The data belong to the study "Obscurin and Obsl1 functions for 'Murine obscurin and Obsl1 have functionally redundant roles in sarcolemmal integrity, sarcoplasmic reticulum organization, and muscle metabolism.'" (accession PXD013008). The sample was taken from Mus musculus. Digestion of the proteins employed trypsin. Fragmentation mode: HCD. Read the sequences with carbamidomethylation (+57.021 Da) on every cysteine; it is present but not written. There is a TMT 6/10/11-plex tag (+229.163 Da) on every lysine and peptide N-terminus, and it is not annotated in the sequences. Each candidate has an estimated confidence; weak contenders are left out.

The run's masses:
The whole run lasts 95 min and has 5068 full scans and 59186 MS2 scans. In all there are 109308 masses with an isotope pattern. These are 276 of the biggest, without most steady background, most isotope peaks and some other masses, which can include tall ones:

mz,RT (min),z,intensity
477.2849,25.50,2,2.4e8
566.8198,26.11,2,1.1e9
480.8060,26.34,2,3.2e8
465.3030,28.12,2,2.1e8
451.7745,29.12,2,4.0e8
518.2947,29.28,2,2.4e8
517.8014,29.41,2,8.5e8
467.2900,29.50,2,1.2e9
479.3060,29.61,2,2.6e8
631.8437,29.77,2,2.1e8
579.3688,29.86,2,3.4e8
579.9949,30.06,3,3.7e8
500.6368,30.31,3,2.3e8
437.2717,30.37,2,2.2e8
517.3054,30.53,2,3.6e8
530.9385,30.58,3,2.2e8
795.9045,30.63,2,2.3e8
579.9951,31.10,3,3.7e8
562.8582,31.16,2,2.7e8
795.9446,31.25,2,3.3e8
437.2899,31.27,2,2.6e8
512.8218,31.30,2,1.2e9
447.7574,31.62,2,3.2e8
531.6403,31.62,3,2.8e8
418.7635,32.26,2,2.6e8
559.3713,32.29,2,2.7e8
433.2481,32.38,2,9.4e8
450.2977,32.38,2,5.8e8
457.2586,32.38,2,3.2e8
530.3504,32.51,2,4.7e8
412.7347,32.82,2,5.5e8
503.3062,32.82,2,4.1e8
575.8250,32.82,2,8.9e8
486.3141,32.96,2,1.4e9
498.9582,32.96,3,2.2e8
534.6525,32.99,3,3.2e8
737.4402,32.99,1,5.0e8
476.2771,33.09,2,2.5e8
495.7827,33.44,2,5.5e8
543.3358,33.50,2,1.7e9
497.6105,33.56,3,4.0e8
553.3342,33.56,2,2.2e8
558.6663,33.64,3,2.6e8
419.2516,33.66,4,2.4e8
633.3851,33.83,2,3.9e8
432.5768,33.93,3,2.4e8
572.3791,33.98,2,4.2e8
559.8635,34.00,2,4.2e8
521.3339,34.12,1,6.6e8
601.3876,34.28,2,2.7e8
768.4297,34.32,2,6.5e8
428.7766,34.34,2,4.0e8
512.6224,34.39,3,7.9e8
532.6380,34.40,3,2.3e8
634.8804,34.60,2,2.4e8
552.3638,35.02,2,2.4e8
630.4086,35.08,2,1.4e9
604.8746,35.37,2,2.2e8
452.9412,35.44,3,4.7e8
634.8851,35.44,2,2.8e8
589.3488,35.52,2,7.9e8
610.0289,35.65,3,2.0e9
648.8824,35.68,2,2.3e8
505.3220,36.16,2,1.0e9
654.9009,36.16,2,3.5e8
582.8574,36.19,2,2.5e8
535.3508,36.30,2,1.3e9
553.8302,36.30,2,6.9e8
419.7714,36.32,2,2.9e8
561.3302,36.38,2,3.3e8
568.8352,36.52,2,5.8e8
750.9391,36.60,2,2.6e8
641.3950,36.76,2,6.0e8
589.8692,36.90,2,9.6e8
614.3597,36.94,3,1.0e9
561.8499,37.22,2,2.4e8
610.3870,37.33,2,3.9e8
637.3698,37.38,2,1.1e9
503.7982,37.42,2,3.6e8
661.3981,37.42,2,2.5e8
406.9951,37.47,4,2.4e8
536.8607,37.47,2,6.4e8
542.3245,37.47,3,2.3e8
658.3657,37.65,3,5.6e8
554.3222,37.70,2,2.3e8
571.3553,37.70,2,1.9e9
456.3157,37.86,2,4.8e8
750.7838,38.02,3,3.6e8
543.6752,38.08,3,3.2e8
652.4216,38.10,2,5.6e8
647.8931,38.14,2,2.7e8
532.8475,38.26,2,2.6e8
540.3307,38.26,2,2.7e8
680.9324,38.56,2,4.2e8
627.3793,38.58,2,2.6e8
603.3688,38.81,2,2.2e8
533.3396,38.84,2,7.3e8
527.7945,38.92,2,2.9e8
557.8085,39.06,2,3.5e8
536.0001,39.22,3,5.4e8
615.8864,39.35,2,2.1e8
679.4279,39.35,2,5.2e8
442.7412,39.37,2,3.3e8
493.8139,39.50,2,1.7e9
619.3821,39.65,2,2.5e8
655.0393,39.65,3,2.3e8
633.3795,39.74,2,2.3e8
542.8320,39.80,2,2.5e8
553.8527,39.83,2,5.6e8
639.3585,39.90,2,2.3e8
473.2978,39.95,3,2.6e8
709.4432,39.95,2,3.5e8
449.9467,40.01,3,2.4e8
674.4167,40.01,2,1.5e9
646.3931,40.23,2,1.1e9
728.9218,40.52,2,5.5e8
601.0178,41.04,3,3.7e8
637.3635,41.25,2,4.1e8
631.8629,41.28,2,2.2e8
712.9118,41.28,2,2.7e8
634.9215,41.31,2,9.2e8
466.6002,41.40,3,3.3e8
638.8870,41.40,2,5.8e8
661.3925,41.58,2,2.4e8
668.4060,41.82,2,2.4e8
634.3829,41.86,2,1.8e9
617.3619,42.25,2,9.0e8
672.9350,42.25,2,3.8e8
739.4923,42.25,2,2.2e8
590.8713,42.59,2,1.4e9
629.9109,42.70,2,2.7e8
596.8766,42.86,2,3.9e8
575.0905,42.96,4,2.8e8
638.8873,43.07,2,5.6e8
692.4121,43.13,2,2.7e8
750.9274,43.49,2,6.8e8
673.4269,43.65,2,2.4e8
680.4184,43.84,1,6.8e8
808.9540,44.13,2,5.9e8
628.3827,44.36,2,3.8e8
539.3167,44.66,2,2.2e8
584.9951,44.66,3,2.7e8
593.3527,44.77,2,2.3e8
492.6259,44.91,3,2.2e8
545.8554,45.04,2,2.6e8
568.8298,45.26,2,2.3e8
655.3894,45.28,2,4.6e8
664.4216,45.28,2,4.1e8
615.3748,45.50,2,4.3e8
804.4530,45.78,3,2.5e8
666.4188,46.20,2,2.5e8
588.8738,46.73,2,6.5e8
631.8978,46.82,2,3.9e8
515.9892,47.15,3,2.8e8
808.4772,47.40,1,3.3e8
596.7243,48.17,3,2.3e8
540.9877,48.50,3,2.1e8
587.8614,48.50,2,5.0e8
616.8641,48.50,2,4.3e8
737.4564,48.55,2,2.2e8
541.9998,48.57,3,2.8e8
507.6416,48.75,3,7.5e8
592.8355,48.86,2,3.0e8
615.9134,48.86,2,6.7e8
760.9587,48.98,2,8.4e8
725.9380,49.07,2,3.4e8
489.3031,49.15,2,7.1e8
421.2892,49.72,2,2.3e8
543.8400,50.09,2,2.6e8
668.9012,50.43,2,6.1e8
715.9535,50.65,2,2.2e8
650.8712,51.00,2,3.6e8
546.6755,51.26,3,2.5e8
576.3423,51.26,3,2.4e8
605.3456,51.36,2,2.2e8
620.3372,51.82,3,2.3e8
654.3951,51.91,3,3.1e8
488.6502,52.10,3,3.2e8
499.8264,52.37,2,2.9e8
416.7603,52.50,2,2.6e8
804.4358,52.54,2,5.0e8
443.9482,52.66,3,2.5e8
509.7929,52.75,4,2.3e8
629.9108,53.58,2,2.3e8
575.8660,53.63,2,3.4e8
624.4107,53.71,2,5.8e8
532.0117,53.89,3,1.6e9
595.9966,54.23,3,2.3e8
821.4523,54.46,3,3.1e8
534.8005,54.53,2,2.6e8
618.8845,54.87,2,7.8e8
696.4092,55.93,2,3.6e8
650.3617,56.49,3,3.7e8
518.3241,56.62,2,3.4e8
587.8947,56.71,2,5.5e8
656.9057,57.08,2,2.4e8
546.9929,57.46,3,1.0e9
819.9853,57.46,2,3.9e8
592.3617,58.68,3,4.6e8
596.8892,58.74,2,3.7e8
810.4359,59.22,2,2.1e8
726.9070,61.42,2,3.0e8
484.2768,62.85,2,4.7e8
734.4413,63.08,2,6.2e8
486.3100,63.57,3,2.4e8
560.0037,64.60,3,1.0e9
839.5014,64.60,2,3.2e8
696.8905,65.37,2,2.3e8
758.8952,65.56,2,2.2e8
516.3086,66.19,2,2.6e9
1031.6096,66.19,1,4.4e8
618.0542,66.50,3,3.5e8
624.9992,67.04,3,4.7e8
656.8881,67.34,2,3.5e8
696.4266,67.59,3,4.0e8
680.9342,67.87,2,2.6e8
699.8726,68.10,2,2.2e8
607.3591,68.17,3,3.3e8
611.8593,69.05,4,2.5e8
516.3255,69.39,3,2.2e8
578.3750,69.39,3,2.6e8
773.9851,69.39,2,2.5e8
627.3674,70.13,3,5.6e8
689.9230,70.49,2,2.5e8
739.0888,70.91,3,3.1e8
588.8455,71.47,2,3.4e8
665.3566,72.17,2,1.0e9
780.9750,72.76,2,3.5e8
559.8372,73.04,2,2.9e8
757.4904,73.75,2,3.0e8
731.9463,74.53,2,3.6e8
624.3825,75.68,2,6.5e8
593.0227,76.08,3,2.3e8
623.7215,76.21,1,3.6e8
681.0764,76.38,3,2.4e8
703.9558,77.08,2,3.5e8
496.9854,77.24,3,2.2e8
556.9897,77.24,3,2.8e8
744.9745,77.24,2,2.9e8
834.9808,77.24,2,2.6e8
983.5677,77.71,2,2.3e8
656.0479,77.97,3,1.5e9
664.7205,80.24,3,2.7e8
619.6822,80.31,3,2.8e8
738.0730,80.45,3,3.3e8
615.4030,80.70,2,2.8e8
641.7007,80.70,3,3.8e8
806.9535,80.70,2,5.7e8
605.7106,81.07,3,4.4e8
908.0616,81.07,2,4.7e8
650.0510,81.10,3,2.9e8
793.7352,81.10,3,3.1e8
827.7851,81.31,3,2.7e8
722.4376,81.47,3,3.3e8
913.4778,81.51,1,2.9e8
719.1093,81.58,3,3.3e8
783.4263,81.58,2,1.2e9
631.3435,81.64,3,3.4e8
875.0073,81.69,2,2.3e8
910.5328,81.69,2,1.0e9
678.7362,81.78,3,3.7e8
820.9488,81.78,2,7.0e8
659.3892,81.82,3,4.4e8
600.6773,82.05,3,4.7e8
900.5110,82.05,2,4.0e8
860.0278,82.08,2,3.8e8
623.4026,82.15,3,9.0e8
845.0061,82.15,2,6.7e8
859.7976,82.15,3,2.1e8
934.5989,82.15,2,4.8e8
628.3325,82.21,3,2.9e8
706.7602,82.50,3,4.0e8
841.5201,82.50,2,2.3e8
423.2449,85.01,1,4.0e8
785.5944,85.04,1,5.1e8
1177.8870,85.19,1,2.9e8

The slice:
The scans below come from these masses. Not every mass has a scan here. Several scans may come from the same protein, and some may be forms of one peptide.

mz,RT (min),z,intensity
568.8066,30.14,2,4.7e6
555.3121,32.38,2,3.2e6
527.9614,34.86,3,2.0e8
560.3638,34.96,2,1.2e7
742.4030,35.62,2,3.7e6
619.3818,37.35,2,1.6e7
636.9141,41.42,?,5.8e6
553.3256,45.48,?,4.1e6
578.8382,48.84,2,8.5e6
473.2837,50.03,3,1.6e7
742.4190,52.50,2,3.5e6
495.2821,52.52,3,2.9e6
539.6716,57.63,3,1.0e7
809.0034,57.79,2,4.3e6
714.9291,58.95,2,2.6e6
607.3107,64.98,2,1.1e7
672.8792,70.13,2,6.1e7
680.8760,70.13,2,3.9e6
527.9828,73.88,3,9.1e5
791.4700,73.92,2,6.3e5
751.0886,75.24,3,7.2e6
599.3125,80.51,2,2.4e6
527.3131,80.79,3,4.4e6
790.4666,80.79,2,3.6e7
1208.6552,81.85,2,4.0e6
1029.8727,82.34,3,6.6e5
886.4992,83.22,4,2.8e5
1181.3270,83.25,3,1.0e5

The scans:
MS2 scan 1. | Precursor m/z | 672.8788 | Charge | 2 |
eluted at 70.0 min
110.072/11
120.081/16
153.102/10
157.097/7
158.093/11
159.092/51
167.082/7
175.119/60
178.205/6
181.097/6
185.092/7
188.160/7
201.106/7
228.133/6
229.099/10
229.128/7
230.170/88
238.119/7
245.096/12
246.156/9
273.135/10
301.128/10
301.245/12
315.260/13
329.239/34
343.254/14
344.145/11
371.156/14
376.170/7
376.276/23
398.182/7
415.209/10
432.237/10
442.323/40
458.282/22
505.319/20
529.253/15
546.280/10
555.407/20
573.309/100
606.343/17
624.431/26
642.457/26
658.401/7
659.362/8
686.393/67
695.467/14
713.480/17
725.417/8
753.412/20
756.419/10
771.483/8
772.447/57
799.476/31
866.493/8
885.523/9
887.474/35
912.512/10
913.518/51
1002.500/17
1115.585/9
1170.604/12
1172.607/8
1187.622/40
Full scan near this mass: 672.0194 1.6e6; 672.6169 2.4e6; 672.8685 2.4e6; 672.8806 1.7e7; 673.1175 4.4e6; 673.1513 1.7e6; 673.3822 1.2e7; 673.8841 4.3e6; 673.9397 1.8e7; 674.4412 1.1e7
Fragment annotation:
y_1-NH3	158.093
imm. W	159.092
y_1	175.119
int. IN	228.133
y_2-NH3	229.128
whole tag	230.170
y_2	246.156
int. NW-CO	273.135
int. NW	301.128
a_1	315.260
b_1	343.254
int. DDL	344.145
y_3-NH3	415.209
y_3	432.237
b_2	458.282
y_4-NH3	529.253
y_4	546.280
b_3	573.309
a_4	658.401
y_5	659.362
b_4	686.393
a_5	771.483
y_6	772.447
b_5	799.476
a_6	885.523
y_7	887.474
b_6	913.518
y_8	1002.500
Best hit: LDDLINWAR
Reliability: almost certain
Not ruled out: nothing close
Protein: NADH dehydrogenase [ubiquinone] iron-sulfur protein 7, mitochondrial (Ndufs7, Q9DC70)

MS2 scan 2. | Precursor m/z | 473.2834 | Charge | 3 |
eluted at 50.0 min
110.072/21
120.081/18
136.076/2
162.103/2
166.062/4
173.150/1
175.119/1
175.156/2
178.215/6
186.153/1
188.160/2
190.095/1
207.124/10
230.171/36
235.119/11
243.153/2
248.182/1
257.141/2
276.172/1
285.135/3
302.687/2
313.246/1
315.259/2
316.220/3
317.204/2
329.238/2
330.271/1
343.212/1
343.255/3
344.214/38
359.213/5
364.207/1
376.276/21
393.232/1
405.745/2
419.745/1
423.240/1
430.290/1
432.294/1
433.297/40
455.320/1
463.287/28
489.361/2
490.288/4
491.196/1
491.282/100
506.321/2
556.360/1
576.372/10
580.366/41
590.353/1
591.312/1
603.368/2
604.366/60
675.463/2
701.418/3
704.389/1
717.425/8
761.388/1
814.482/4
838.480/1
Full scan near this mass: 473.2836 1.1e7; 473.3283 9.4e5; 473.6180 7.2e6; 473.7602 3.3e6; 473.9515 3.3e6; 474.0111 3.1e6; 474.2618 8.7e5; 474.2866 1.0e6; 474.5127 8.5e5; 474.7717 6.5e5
Fragment annotation:
imm. H	110.072
imm. F	120.081
int. PH-CO	207.124
whole tag	230.171
int. PH	235.119
int. HF-CO	257.141
int. HF	285.135
a_1	316.220
b_1	344.214
y_4(2+)	359.213
y_1	376.276
b_5(2+)	419.745
y_2	433.297
a_2	463.287
b_2	491.282
a_3	576.372
y_3	580.366
b_3	604.366
b_4	701.418
y_4	717.425
y_5	814.482
b_5	838.480
Best hit: NFLPHFGK
Reliability: almost certain
Not ruled out: nothing close
Protein: AMP deaminase 1 (Ampd1, Q3V1D3)

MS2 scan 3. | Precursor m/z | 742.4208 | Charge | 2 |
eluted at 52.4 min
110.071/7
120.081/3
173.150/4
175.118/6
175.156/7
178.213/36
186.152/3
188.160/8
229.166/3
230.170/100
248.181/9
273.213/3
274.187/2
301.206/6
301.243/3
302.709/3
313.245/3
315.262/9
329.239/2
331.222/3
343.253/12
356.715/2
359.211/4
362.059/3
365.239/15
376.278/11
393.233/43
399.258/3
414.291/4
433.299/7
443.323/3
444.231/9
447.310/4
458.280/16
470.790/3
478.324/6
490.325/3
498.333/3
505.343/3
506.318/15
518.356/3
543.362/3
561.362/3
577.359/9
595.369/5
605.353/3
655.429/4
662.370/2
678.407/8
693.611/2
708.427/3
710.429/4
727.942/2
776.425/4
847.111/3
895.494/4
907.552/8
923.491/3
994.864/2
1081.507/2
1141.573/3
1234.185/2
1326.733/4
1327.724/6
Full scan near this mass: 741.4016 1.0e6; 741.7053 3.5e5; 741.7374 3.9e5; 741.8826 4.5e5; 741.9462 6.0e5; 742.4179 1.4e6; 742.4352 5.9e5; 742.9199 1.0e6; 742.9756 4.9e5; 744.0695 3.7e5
Fragment annotation:
imm. F	120.081
whole tag	230.170
a_1	315.262
b_1	343.253
y_1	376.278
y_2	433.299
b_2	458.280
y_3	561.362
a_3	577.359
b_3	605.353
b_4	662.370
y_4	708.427
b_5	776.425
a_6	895.494
b_6	923.491
y_8	1141.573
Best hit: LDFGNFQGK
Reliability: almost certain
Not ruled out: nothing close
Protein: Gamma-glutamylcyclotransferase (Ggct, Q9D7X8)

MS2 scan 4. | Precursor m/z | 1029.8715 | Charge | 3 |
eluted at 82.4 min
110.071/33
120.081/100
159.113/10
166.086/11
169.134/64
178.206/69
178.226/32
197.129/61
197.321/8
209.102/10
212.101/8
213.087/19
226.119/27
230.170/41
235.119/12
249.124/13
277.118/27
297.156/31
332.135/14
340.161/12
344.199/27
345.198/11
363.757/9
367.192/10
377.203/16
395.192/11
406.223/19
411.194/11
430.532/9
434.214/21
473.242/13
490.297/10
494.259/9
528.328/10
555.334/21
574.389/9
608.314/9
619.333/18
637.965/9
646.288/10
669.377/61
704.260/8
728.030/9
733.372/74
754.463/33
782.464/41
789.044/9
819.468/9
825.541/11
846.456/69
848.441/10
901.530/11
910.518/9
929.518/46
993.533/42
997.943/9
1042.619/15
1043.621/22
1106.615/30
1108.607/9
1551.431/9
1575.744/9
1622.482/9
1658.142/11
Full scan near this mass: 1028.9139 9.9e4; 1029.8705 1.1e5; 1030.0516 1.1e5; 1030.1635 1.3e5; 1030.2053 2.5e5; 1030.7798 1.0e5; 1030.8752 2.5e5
Fragment annotation:
imm. H	110.071
imm. F	120.081
y_1	166.086
whole tag	230.170
int. PQA	297.156
int. NPQ	340.161
int. PVF	344.199
b_1	377.203
y_8-H2O(2+)	434.214
int. PVFE	473.242
b_2	490.297
b_3-CH4SO	555.334
b_3	619.333
b_4-CH4SO	669.377
b_4	733.372
b_5-CH4SO	782.464
b_5	846.456
b_6	993.533
b_7-CH4SO	1042.619
b_7	1106.615
Best hit: M[+15.9949]LENIFLPVFEATINPQAHPDLSVF
Reliability: more likely than not
Not ruled out: nothing close
Protein: AMP deaminase 1 (Ampd1, Q3V1D3), if the peptide is right

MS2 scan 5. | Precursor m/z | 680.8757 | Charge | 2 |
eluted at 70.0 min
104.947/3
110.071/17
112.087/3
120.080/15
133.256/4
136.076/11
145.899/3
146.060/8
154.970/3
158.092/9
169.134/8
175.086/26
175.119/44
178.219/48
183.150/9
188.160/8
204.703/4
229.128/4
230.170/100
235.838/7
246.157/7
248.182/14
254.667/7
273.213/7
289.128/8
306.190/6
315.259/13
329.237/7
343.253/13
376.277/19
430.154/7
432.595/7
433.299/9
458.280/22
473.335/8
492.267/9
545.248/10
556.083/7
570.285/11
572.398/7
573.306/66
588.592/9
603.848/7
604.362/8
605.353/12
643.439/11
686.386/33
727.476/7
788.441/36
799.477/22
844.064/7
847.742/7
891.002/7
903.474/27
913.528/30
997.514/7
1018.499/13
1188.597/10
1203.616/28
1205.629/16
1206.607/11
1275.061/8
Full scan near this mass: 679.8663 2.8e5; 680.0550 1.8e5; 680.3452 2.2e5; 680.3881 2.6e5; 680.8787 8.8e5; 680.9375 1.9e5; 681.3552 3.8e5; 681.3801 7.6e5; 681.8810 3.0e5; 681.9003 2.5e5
Relative to scan 1, this peptide measures about 15.99 Da heavier. The peaks in common include scan 1's b_1, b_2, b_3, b_4, b_5, b_6, y_1 and y_2. Moved by the same mass: scan 1's y_6 to 788.441, y_7 to 903.474, y_8 to 1018.499.
Fragment annotation:
imm. R-NH3	112.087
y_1-NH3	158.092
y_1	175.119
y_2-NH3	229.128
whole tag	230.170
y_2	246.157
a_1	315.259
b_1	343.253
b_2	458.280
y_4-NH3	545.248
b_3	573.306
b_4	686.386
y_6	788.441
b_5	799.477
y_7	903.474
b_6	913.528
y_8	1018.499
Best hit: LDDLINW[+15.9949]AR
Reliability: highly likely
Not ruled out: nothing close
Protein: NADH dehydrogenase [ubiquinone] iron-sulfur protein 7, mitochondrial (Ndufs7, Q9DC70)

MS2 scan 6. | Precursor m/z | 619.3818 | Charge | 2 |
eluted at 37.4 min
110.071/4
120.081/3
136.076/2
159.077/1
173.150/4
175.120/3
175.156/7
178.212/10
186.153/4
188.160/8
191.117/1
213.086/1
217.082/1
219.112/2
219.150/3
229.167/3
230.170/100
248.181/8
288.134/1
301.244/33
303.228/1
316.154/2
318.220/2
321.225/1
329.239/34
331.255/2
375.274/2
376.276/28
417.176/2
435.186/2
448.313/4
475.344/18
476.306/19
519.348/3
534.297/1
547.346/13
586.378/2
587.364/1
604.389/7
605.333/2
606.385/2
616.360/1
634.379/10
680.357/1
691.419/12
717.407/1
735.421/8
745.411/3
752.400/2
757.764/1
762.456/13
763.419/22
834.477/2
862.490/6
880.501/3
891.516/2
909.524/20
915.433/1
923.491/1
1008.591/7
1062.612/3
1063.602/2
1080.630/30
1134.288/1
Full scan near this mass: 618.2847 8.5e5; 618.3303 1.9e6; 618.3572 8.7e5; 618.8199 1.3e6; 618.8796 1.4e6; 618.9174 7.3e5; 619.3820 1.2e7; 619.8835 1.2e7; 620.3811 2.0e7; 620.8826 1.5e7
Fragment annotation:
imm. F	120.081
int. AS	159.077
int. FA-CO	191.117
int. SE	217.082
int. FA	219.112
whole tag	230.170
a_1	301.244
b_1	329.239
y_1	376.276
int. FASE	435.186
a_2	448.313
y_2	475.344
b_2	476.306
a_3	519.348
b_3	547.346
y_3-H2O	586.378
y_3-NH3	587.364
y_3	604.389
a_4	606.385
b_4-H2O	616.360
b_4	634.379
y_4	691.419
a_5	735.421
b_5-H2O	745.411
y_5	762.456
b_5	763.419
b_6	862.490
y_6-H2O	891.516
y_6	909.524
Best hit: VFASEVK
Reliability: almost certain
Not ruled out: nothing close
Protein: AMP deaminase 1 (Ampd1, Q3V1D3) (or a close relative)

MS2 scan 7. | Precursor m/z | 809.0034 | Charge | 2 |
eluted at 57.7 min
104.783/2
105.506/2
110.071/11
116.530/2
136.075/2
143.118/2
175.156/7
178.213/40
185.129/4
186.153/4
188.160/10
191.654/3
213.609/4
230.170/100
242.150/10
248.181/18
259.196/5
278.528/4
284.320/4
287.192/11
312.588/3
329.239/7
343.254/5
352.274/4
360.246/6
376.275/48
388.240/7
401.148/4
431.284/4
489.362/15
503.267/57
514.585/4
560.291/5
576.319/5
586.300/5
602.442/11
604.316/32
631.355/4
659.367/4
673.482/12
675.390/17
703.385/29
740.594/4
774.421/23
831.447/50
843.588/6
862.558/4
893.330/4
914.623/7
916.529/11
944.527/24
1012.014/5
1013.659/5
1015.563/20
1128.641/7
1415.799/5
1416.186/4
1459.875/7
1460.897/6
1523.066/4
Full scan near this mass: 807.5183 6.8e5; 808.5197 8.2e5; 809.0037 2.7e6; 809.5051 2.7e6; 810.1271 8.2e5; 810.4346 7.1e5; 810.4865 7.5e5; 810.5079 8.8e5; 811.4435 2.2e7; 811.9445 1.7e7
Fragment annotation:
int. IA	185.129
whole tag	230.170
int. AGI	242.150
a_1	259.196
b_1	287.192
a_2	360.246
y_1	376.275
b_2	388.240
y_2	489.362
b_3	503.267
a_4	576.319
b_4-H2O	586.300
y_3	602.442
b_4	604.316
y_4	673.482
a_5	675.390
b_5	703.385
b_6	774.421
b_7	831.447
y_6	843.588
y_7	914.623
a_8	916.529
b_8	944.527
b_9	1015.563
b_10	1128.641
Best hit: GTDTVAGIALIK
Reliability: almost certain
Not ruled out: nothing close
Protein: Nicotinamide phosphoribosyltransferase (Nampt, Q99KQ4)

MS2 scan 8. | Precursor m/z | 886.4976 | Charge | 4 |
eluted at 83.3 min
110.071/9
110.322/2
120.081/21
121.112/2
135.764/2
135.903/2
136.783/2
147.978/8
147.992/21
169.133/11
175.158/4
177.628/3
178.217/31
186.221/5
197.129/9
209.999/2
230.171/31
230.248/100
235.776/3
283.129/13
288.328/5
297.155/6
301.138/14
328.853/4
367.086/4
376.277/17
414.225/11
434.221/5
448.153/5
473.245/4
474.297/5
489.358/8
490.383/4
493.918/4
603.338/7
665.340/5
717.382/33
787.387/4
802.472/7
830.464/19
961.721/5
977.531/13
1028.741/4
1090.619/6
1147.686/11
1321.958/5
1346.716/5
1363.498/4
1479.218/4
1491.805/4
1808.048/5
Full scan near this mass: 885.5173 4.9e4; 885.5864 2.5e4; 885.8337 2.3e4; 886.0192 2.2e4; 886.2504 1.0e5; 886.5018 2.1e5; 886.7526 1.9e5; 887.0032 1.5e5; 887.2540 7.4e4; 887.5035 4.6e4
Fragment annotation:
imm. H	110.071
imm. F	120.081
whole tag	230.171
int. PQA	297.155
y_1	376.277
b_2	474.297
y_2	489.358
b_3	603.338
b_4	717.382
a_5	802.472
b_5	830.464
b_6	977.531
b_7	1090.619
y_8	1147.686
y_14	1808.048
Best hit: MLENIFLPVFEATINPQAHPDLSVFLK picked at isotope +1
Reliability: highly likely
Not ruled out: nothing close
Protein: AMP deaminase 1 (Ampd1, Q3V1D3)

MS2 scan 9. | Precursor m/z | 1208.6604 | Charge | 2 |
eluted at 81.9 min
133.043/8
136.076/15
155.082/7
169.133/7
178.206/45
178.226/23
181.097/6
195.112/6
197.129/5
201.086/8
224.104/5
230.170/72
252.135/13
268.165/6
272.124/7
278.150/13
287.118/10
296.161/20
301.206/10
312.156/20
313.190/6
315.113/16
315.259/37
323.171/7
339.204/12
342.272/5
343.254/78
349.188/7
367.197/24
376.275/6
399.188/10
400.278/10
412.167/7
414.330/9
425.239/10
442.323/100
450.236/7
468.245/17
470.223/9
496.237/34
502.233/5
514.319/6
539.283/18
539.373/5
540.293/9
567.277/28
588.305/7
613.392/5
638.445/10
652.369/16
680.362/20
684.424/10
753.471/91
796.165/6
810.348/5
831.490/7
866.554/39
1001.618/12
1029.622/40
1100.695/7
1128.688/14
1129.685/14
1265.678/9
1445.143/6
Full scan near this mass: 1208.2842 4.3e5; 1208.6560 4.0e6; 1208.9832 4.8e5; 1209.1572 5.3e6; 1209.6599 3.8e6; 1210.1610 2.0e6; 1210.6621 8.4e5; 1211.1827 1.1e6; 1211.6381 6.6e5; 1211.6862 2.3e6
Fragment annotation:
imm. C(cam)	133.043
imm. Y	136.076
whole tag	230.170
int. AEA	272.124
int. PPT-H2O	278.150
int. PPT	296.161
int. PVD	312.156
int. PGC	315.113
a_1	315.259
b_1	343.254
int. PPTA	367.197
int. PTAE	399.188
int. PGCP	412.167
a_2	414.330
int. PVDI	425.239
b_2	442.323
int. PTAEA	470.223
int. PPTAE	496.237
b_3	539.373
int. PPTAEA	567.277
int. PVDIY	588.305
b_4	638.445
b_5	753.471
b_6	866.554
a_7	1001.618
b_7	1029.622
a_8	1100.695
b_8	1128.688
b_8 isotope	1129.685
Best hit: IVPVDIYVPGCPPTAEALLY
Reliability: about even
Not ruled out: nothing close
Protein: NADH dehydrogenase [ubiquinone] iron-sulfur protein 7, mitochondrial (Ndufs7, Q9DC70), if the peptide is right

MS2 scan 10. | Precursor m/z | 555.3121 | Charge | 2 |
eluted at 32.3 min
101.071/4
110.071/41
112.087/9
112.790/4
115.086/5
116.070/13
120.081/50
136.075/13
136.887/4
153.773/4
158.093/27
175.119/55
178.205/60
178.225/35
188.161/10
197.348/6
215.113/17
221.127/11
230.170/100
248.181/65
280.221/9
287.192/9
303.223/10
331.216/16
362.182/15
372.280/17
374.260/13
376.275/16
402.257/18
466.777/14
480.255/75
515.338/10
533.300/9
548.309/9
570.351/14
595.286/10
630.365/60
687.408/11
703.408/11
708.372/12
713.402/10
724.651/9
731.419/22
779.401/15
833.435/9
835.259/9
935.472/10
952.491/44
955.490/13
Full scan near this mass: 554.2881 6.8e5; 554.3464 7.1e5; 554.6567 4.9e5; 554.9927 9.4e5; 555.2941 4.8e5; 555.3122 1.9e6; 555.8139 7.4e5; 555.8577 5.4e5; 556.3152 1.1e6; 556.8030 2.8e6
Fragment annotation:
imm. R-NH3	112.087
imm. F	120.081
y_1-NH3	158.093
y_1	175.119
y_2-NH3	215.113
whole tag	230.170
a_1	303.223
b_1	331.216
y_3-NH3	362.182
a_2	374.260
b_2	402.257
y_4	480.255
b_3	515.338
y_5	595.286
b_4	630.365
y_6	708.372
b_5-H2O	713.402
b_5	731.419
y_7	779.401
Best hit: TALDTFGR
Reliability: almost certain
Not ruled out: nothing close
Protein: Peroxisomal multifunctional enzyme type 2 (Hsd17b4, P51660)

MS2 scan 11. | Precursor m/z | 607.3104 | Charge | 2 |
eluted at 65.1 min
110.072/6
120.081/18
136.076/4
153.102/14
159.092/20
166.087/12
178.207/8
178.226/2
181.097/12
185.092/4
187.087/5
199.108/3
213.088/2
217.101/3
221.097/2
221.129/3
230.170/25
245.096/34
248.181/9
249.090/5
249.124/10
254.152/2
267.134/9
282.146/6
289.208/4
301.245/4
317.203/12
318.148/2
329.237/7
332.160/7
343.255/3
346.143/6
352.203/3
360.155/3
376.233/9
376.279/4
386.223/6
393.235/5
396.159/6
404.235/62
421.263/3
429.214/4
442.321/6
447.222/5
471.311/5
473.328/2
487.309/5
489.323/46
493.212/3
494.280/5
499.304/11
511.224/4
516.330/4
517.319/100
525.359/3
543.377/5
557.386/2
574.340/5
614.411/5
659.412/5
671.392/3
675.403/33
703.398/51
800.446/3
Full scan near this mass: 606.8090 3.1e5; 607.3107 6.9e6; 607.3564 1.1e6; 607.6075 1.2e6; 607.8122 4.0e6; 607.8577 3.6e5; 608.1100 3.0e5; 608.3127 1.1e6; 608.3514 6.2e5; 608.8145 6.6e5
Fragment annotation:
imm. F	120.081
imm. W	159.092
y_1	166.087
int. PM[+15.9949]-CO	217.101
int. M[+15.9949]T-CO	221.097
whole tag	230.170
int. PM[+15.9949]	245.096
int. M[+15.9949]T	249.090
y_2-H2O	249.124
y_2	267.134
a_1	289.208
b_1	317.203
int. PM[+15.9949]T	346.143
b_2-H2O	386.223
y_3-H2O	396.159
b_2	404.235
y_4-CH4SO	447.222
a_3	489.323
y_4-H2O	493.212
b_3-H2O	499.304
y_4	511.224
b_3	517.319
a_4	675.403
b_4	703.398
b_5	800.446
Best hit: SSLWPM[+15.9949]TF
Reliability: almost certain
Not ruled out: nothing close
Protein: NADH dehydrogenase [ubiquinone] iron-sulfur protein 7, mitochondrial (Ndufs7, Q9DC70)

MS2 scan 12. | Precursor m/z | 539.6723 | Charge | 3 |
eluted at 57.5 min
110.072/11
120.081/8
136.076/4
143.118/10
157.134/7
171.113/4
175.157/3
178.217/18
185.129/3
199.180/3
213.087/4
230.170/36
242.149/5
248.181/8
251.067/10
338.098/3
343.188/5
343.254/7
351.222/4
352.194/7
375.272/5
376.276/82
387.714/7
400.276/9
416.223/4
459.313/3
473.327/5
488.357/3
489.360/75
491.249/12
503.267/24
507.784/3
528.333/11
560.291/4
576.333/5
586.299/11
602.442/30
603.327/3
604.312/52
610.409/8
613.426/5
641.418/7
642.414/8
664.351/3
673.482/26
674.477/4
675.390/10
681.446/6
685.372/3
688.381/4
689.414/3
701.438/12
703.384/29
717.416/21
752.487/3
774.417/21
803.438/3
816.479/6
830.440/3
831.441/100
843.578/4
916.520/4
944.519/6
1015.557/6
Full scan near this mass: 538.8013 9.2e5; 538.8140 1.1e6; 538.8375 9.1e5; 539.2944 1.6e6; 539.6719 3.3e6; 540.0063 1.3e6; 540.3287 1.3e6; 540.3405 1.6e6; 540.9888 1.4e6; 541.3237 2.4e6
Same neutral mass as scan 7, at another charge and at about the same time. Recurring here: that scan's b_7, b_8, b_9, y_1, y_2, y_3, y_4 and y_6.
Fragment annotation:
int. VA-CO	143.118
int. IA-CO	157.134
int. VA	171.113
int. IA	185.129
whole tag	230.170
int. AGI	242.149
y_1	376.276
y_2	489.360
b_3	503.267
b_4-H2O	586.299
y_3	602.442
b_4	604.312
y_4	673.482
a_5	675.390
b_5-H2O	685.372
b_5	703.384
b_6	774.417
b_7	831.441
y_6	843.578
b_8	944.519
b_9	1015.557
Best hit: GTDTVAGIALIK
Reliability: almost certain
Not ruled out: nothing close
Protein: Nicotinamide phosphoribosyltransferase (Nampt, Q99KQ4)

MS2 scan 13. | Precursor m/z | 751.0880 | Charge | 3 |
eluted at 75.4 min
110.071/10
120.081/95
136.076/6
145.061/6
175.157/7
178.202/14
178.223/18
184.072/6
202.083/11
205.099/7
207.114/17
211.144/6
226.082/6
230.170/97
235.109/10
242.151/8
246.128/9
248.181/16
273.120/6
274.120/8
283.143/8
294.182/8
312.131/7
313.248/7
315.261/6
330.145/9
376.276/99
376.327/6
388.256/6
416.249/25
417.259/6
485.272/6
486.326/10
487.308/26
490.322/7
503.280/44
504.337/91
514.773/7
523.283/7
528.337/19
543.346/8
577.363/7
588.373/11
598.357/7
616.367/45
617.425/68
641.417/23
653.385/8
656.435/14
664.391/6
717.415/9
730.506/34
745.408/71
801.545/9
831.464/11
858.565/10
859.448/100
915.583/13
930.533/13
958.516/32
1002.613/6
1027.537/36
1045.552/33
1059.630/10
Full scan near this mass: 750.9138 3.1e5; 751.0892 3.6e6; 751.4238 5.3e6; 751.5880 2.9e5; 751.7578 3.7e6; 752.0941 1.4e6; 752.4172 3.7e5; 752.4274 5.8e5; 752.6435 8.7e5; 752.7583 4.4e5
Fragment annotation:
imm. F	120.081
int. GS	145.061
int. GSG-H2O	184.072
int. GSG	202.083
int. FG	205.099
int. SF-CO	207.114
whole tag	230.170
int. SF	235.109
int. LQ	242.151
int. SGGA	273.120
y_1	376.276
a_1	388.256
b_1	416.249
b_2-H2O	485.272
y_2-H2O	486.326
y_2-NH3	487.308
b_2	503.280
y_2	504.337
a_3	588.373
b_3-H2O	598.357
b_3	616.367
y_3	617.425
a_4	717.415
y_4	730.506
b_4	745.408
y_5	801.545
y_6	858.565
b_5	859.448
y_7	915.583
b_6	958.516
y_8	1002.613
b_7-H2O	1027.537
b_7	1045.552
y_9	1059.630
Best hit: WSIENVSFGSGGALLQK
Reliability: almost certain
Not ruled out: nothing close
Protein: Nicotinamide phosphoribosyltransferase (Nampt, Q99KQ4)

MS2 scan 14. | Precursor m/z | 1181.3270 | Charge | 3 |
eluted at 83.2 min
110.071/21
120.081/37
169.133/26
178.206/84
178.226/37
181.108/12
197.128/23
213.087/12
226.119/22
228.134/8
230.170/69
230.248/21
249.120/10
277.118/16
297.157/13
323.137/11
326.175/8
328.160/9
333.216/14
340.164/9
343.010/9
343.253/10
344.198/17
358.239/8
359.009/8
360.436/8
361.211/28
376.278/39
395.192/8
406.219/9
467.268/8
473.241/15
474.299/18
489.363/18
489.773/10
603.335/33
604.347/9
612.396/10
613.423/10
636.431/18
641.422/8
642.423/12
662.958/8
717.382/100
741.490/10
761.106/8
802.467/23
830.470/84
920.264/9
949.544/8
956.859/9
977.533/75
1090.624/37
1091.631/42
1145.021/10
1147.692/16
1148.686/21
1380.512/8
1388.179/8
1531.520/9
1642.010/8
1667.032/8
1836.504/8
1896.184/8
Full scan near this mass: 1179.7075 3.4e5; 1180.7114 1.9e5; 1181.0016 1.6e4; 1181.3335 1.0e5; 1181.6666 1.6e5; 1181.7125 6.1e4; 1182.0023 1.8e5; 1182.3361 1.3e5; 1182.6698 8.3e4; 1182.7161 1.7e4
Fragment annotation:
imm. H	110.071
imm. F	120.081
int. PV-CO	169.133
int. PV	197.128
int. PD	213.087
int. PQ	226.119
int. NI	228.134
whole tag	230.170
int. FE	277.118
int. PQA	297.157
int. PDL	326.175
a_1	333.216
int. NPQ	340.164
int. PVF	344.198
b_1	361.211
y_1	376.278
int. PVFE	473.241
b_2	474.299
y_2	489.363
b_3	603.335
y_3	636.431
b_4	717.382
a_5	802.467
b_5	830.470
a_6	949.544
b_6	977.533
b_7	1090.624
b_7 isotope	1091.631
y_8	1147.692
y_8 isotope	1148.686
Best hit: MLENIFLPVFEATINPQAHPDLSVFLK
Reliability: highly likely
Not ruled out: nothing close
Protein: AMP deaminase 1 (Ampd1, Q3V1D3)

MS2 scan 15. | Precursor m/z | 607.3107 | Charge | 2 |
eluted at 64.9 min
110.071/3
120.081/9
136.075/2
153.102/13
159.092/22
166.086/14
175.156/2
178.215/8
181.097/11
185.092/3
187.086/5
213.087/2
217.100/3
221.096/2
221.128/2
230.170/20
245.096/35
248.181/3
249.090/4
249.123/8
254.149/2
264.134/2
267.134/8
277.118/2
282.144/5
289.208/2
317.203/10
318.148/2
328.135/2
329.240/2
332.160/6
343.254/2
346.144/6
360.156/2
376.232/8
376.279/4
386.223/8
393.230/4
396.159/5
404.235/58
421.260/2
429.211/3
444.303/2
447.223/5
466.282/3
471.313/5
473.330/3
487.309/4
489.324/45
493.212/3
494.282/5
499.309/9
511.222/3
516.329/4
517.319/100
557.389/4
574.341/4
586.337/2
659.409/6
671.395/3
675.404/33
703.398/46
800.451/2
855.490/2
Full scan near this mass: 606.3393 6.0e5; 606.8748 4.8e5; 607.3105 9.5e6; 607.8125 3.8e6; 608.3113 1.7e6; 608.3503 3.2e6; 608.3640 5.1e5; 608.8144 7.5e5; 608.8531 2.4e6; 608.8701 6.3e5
Same precursor as scan 11 and at about the same time. The peaks in common include scan 11's b_1, b_2, b_3, b_4, b_5, y_1, y_2 and y_4.
Fragment annotation:
imm. F	120.081
imm. W	159.092
y_1	166.086
int. PM[+15.9949]-CO	217.100
int. M[+15.9949]T-CO	221.096
whole tag	230.170
int. PM[+15.9949]	245.096
int. M[+15.9949]T	249.090
y_2-H2O	249.123
y_2	267.134
a_1	289.208
b_1	317.203
int. PM[+15.9949]T-H2O	328.135
int. PM[+15.9949]T	346.144
b_2-H2O	386.223
y_3-H2O	396.159
b_2	404.235
y_4-CH4SO	447.223
a_3	489.324
y_4-H2O	493.212
b_3-H2O	499.309
y_4	511.222
b_3	517.319
a_4	675.404
b_4	703.398
b_5	800.451
Best hit: SSLWPM[+15.9949]TF
Reliability: almost certain
Not ruled out: nothing close
Protein: NADH dehydrogenase [ubiquinone] iron-sulfur protein 7, mitochondrial (Ndufs7, Q9DC70)

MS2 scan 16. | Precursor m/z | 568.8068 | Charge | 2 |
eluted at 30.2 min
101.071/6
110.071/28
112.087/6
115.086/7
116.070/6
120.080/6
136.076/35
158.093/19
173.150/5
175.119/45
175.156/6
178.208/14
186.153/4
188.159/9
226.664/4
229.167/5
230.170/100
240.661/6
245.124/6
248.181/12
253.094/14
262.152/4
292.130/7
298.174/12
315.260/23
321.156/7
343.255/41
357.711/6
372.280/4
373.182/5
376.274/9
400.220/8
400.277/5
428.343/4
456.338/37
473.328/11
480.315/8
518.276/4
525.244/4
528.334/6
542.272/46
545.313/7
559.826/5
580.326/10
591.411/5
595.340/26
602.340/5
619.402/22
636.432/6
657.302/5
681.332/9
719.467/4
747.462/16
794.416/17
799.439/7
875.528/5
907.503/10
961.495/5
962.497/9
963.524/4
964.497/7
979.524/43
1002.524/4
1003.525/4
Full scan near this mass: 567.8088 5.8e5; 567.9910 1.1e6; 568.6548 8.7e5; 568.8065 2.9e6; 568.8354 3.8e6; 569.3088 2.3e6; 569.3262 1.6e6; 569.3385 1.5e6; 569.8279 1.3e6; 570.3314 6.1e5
Fragment annotation:
imm. H	110.071
imm. R-NH3	112.087
imm. F	120.080
imm. Y	136.076
y_1-NH3	158.093
y_1	175.119
whole tag	230.170
a_1	315.260
y_2-NH3	321.156
b_1	343.255
b_5(2+)	400.220
b_2	480.315
y_4-NH3	525.244
y_4	542.272
b_3	595.340
y_5	657.302
b_5	799.439
b_6	962.497
Best hit: LHDFGYR
Reliability: almost certain
Not ruled out: nothing close
Protein: Nicotinamide phosphoribosyltransferase (Nampt, Q99KQ4)
Likely interfering peptide: LLYQQSR, 2+, precursor 568.84. Ions: y_2 262.152, b_2 456.338, b_3 619.402, y_5 681.332, b_4 747.462, y_6 794.416

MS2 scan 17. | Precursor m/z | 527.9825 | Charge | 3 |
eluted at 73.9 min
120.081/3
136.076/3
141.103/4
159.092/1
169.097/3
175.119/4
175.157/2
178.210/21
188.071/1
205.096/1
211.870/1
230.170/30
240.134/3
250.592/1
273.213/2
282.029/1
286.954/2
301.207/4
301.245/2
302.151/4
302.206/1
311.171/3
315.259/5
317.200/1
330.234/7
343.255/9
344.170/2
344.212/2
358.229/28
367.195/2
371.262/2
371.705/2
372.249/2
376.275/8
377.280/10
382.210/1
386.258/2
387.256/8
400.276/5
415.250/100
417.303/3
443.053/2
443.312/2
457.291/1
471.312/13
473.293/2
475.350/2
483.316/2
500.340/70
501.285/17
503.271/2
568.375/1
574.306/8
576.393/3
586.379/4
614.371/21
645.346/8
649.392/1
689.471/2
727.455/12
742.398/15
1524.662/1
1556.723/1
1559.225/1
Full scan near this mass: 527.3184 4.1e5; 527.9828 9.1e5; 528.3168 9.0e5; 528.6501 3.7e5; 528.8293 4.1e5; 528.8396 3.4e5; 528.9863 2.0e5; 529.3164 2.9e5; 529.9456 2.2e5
Fragment annotation:
imm. W	159.092
y_1	175.119
whole tag	230.170
int. PAA	240.134
a_1	273.213
b_1	301.207
int. PAAA	311.171
y_2-NH3	344.170
y_7(2+)	371.705
int. PAAAA	382.210
a_3	473.293
b_3	501.285
y_4	503.271
y_5	574.306
a_4	586.379
b_4	614.371
y_6	645.346
b_5	727.455
y_7	742.398
Best hit: AAELLLPAAAAWR
Reliability: almost certain
Not ruled out: nothing close
Protein: Queuosine 5'-phosphate N-glycosylase/hydrolase (QNG1, G3X8U3)

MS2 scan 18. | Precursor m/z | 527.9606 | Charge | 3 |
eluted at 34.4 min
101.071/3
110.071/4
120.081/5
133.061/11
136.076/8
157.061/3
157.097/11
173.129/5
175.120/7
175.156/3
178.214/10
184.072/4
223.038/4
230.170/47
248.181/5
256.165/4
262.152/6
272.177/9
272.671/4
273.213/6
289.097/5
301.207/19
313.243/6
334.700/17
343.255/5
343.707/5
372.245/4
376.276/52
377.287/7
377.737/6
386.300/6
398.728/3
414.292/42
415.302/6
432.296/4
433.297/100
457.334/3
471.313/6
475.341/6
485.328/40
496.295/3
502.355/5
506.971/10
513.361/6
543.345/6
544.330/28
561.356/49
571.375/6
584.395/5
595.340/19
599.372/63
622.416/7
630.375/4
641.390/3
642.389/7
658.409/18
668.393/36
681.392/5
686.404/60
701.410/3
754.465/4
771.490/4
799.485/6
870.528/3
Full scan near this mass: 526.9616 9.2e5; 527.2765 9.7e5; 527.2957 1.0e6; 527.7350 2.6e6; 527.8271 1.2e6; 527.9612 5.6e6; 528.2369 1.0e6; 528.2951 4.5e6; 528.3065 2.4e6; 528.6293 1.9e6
Fragment annotation: -
Best hit: unidentified

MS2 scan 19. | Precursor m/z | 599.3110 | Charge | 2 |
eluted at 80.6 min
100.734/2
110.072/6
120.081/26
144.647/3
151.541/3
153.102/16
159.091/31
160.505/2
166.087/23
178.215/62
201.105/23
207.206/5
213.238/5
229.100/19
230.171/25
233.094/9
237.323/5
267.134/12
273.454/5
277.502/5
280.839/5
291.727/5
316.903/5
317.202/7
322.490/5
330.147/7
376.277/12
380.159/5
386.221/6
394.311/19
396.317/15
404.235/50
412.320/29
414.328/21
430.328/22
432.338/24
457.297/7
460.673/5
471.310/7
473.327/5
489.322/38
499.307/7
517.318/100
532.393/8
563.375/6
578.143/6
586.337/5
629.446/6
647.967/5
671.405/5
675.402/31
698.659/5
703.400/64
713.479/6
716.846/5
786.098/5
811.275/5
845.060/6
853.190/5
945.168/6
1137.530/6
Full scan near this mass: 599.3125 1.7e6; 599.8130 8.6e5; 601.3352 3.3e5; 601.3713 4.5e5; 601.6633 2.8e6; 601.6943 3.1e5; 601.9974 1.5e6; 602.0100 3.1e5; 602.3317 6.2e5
Against scan 11, the neutral mass is about 16.00 Da lighter. Shared peaks include scan 11's b_1, b_2, b_3, b_4, y_1 and y_2.
Fragment annotation:
imm. F	120.081
imm. W	159.091
y_1	166.087
int. PM-CO	201.105
int. PM	229.100
whole tag	230.171
int. MT	233.094
y_2	267.134
b_1	317.202
int. PMT	330.147
y_3-H2O	380.159
b_2-H2O	386.221
b_2	404.235
a_3	489.322
b_3-H2O	499.307
b_3	517.318
a_4	675.402
b_4	703.400
Best hit: SSLWPMTF
Reliability: almost certain
Not ruled out: nothing close
Protein: NADH dehydrogenase [ubiquinone] iron-sulfur protein 7, mitochondrial (Ndufs7, Q9DC70)

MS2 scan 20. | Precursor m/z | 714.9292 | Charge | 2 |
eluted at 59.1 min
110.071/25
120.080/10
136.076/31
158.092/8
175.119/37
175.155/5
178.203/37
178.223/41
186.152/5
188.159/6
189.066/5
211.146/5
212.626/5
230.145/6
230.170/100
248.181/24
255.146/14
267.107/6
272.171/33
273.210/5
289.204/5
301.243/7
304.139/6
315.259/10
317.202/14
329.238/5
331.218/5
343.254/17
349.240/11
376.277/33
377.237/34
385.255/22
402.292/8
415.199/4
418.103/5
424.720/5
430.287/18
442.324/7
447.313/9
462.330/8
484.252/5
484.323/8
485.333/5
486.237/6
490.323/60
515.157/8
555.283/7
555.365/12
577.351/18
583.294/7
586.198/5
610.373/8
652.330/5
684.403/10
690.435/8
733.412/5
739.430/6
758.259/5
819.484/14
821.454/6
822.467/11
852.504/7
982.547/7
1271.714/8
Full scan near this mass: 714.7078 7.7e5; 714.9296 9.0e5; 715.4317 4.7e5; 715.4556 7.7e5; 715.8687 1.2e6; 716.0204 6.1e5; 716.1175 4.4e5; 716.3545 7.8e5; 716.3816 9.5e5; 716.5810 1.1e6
Fragment annotation:
imm. F	120.080
imm. Y	136.076
whole tag	230.170
a_1	289.204
b_1	317.202
y_1	376.277
a_2	402.292
b_2	430.287
y_2	447.313
b_3	577.351
y_3	610.373
b_4	690.435
y_4	739.430
b_5	819.484
y_5	852.504
b_6	982.547
Best hit: SLFLEYAK
Reliability: almost certain
Not ruled out: nothing close
Protein: AMP deaminase 1 (Ampd1, Q3V1D3)

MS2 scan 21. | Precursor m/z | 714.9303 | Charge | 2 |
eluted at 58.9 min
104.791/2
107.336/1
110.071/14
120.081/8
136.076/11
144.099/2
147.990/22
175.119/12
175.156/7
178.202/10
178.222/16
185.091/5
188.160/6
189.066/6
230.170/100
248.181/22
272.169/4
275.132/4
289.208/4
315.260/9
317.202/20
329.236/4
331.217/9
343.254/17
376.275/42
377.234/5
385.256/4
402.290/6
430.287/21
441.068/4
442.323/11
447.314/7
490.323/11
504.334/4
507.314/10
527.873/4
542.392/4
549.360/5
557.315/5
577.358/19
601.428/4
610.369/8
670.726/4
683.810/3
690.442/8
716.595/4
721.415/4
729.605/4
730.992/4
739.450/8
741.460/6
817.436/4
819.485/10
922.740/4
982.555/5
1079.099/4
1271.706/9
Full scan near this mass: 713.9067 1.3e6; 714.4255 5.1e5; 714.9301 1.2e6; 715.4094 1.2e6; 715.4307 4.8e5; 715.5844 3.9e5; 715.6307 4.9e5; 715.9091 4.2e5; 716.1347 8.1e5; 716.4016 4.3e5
Same precursor as scan 20 and at about the same time. Recurring here: that scan's b_2, b_3, b_4, b_5, b_6, y_1, y_2 and y_3.
Fragment annotation:
imm. F	120.081
imm. Y	136.076
whole tag	230.170
a_1	289.208
b_1	317.202
y_1	376.275
a_2	402.290
b_2	430.287
y_2	447.314
a_3	549.360
b_3	577.358
y_3	610.369
b_4	690.442
y_4-H2O	721.415
b_5	819.485
b_6	982.555
Best hit: SLFLEYAK
Reliability: almost certain
Not ruled out: nothing close
Protein: AMP deaminase 1 (Ampd1, Q3V1D3)

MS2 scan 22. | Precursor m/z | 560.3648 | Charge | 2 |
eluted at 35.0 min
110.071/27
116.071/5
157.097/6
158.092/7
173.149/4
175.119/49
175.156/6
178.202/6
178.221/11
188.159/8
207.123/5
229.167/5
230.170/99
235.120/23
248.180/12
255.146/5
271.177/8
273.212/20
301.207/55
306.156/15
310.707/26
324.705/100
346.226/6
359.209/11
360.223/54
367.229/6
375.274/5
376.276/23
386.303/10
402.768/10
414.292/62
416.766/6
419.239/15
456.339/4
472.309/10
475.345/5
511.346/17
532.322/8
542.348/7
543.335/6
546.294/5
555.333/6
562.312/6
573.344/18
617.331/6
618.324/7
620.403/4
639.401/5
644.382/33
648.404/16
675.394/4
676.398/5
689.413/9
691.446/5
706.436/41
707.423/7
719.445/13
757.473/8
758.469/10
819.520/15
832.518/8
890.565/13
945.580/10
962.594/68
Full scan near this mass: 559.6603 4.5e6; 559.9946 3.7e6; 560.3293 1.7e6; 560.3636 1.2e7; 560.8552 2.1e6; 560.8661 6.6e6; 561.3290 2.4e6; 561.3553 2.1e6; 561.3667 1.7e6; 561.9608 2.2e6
Fragment annotation:
imm. H	110.071
y_1-NH3	158.092
y_1	175.119
int. PH-CO	207.123
whole tag	230.170
int. PH	235.120
y_2-NH3	271.177
a_1	273.212
b_1	301.207
int. PHA	306.156
b_4(2+)	324.705
b_5(2+)	360.223
b_2	414.292
b_6(2+)	416.766
int. LPHA	419.239
b_3	511.346
int. PHAIL	532.322
b_4	648.404
y_6-NH3	689.413
a_5	691.446
y_6	706.436
b_5	719.445
y_7	819.520
b_6	832.518
Best hit: ALPHAILR
Reliability: almost certain
Not ruled out: nothing close
Protein: Actin, cytoplasmic 1 (Actb, P60710) (or a close relative)

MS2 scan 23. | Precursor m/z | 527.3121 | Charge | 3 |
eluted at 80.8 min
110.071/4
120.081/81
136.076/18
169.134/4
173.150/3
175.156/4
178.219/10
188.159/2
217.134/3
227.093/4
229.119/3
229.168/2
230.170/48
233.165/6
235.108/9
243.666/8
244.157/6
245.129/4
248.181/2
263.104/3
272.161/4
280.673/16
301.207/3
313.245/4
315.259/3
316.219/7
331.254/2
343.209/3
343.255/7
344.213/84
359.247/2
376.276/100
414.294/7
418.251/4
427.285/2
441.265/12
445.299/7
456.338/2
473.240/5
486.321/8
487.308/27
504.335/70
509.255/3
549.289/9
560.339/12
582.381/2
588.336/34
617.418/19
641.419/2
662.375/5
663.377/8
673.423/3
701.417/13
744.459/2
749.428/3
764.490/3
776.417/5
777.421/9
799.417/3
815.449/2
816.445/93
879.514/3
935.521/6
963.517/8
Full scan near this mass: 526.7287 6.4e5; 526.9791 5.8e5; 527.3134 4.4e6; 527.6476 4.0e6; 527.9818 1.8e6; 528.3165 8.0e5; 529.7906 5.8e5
Fragment annotation:
imm. F	120.081
int. PF-CO	217.134
int. LD	229.119
whole tag	230.170
int. DF-CO	235.108
y_2-NH3(2+)	244.157
int. PF	245.129
int. DF	263.104
a_1	316.219
b_1	344.213
y_1-NH3	359.247
y_1	376.276
b_2	441.265
int. PFLD	473.240
y_2-H2O	486.321
y_2-NH3	487.308
y_2	504.335
a_3	560.339
b_3	588.336
y_3	617.418
a_4	673.423
b_4	701.417
y_4	764.490
b_5-NH3	799.417
b_5	816.445
y_5	879.514
a_6	935.521
b_6	963.517
Best hit: NPFLDFLQK
Reliability: almost certain
Not ruled out: nothing close
Protein: AMP deaminase 1 (Ampd1, Q3V1D3)

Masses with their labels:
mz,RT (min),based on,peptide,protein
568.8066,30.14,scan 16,LHDFGYR,Nampt
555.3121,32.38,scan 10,TALDTFGR,Hsd17b4
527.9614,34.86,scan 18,unassigned,-
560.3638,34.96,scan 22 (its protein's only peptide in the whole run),ALPHAILR,Actb (or a close relative) (rests on one peptide)
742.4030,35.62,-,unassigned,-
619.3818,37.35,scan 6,VFASEVK,Ampd1 (or a close relative)
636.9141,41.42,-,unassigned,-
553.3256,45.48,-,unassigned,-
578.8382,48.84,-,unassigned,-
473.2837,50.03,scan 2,NFLPHFGK,Ampd1
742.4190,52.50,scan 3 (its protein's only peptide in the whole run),LDFGNFQGK,Ggct (rests on one peptide)
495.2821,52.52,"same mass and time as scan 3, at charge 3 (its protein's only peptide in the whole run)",LDFGNFQGK,Ggct (rests on one peptide)
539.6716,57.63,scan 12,GTDTVAGIALIK,Nampt
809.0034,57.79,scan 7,GTDTVAGIALIK,Nampt
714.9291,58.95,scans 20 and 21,SLFLEYAK,Ampd1
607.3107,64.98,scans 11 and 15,SSLWPM[+15.9949]TF,Ndufs7
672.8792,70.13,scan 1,LDDLINWAR,Ndufs7
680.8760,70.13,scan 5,LDDLINW[+15.9949]AR,Ndufs7
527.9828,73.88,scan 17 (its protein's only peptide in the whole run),AAELLLPAAAAWR,QNG1 (rests on one peptide)
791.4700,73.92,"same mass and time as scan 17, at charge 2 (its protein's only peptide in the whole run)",AAELLLPAAAAWR,QNG1 (rests on one peptide)
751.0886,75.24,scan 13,WSIENVSFGSGGALLQK,Nampt
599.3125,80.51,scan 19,SSLWPMTF,Ndufs7
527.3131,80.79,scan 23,NPFLDFLQK,Ampd1
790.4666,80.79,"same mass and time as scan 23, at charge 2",NPFLDFLQK,Ampd1
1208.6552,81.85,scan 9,IVPVDIYVPGCPPTAEALLY (uncertain),"Ndufs7, if the peptide is right"
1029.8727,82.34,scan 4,M[+15.9949]LENIFLPVFEATINPQAHPDLSVF (uncertain),"Ampd1, if the peptide is right"
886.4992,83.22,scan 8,MLENIFLPVFEATINPQAHPDLSVFLK picked at isotope +1,Ampd1
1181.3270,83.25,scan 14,MLENIFLPVFEATINPQAHPDLSVFLK,Ampd1

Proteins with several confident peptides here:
- Scans 1, 5, 11, 15 and 19: 2 peptides of NADH dehydrogenase [ubiquinone] iron-sulfur protein 7, mitochondrial (Ndufs7, Q9DC70). These scans cover residues 78-86 and 88-95 of its 224 residues. Scan 9 may belong here too.
- Scans 2, 6, 8, 14, 20, 21 and 23: 5 peptides of AMP deaminase 1 (Ampd1, Q3V1D3). These scans cover residues 24-30, 468-502 and 622-638 of its 745 residues. 1 of the peptides could also come from a close relative. Scan 4 may belong here too.
- Scans 7, 12, 13 and 16: 3 peptides of Nicotinamide phosphoribosyltransferase (Nampt, Q99KQ4). These scans cover residues 190-196, 217-228 and 373-389 of its 491 residues.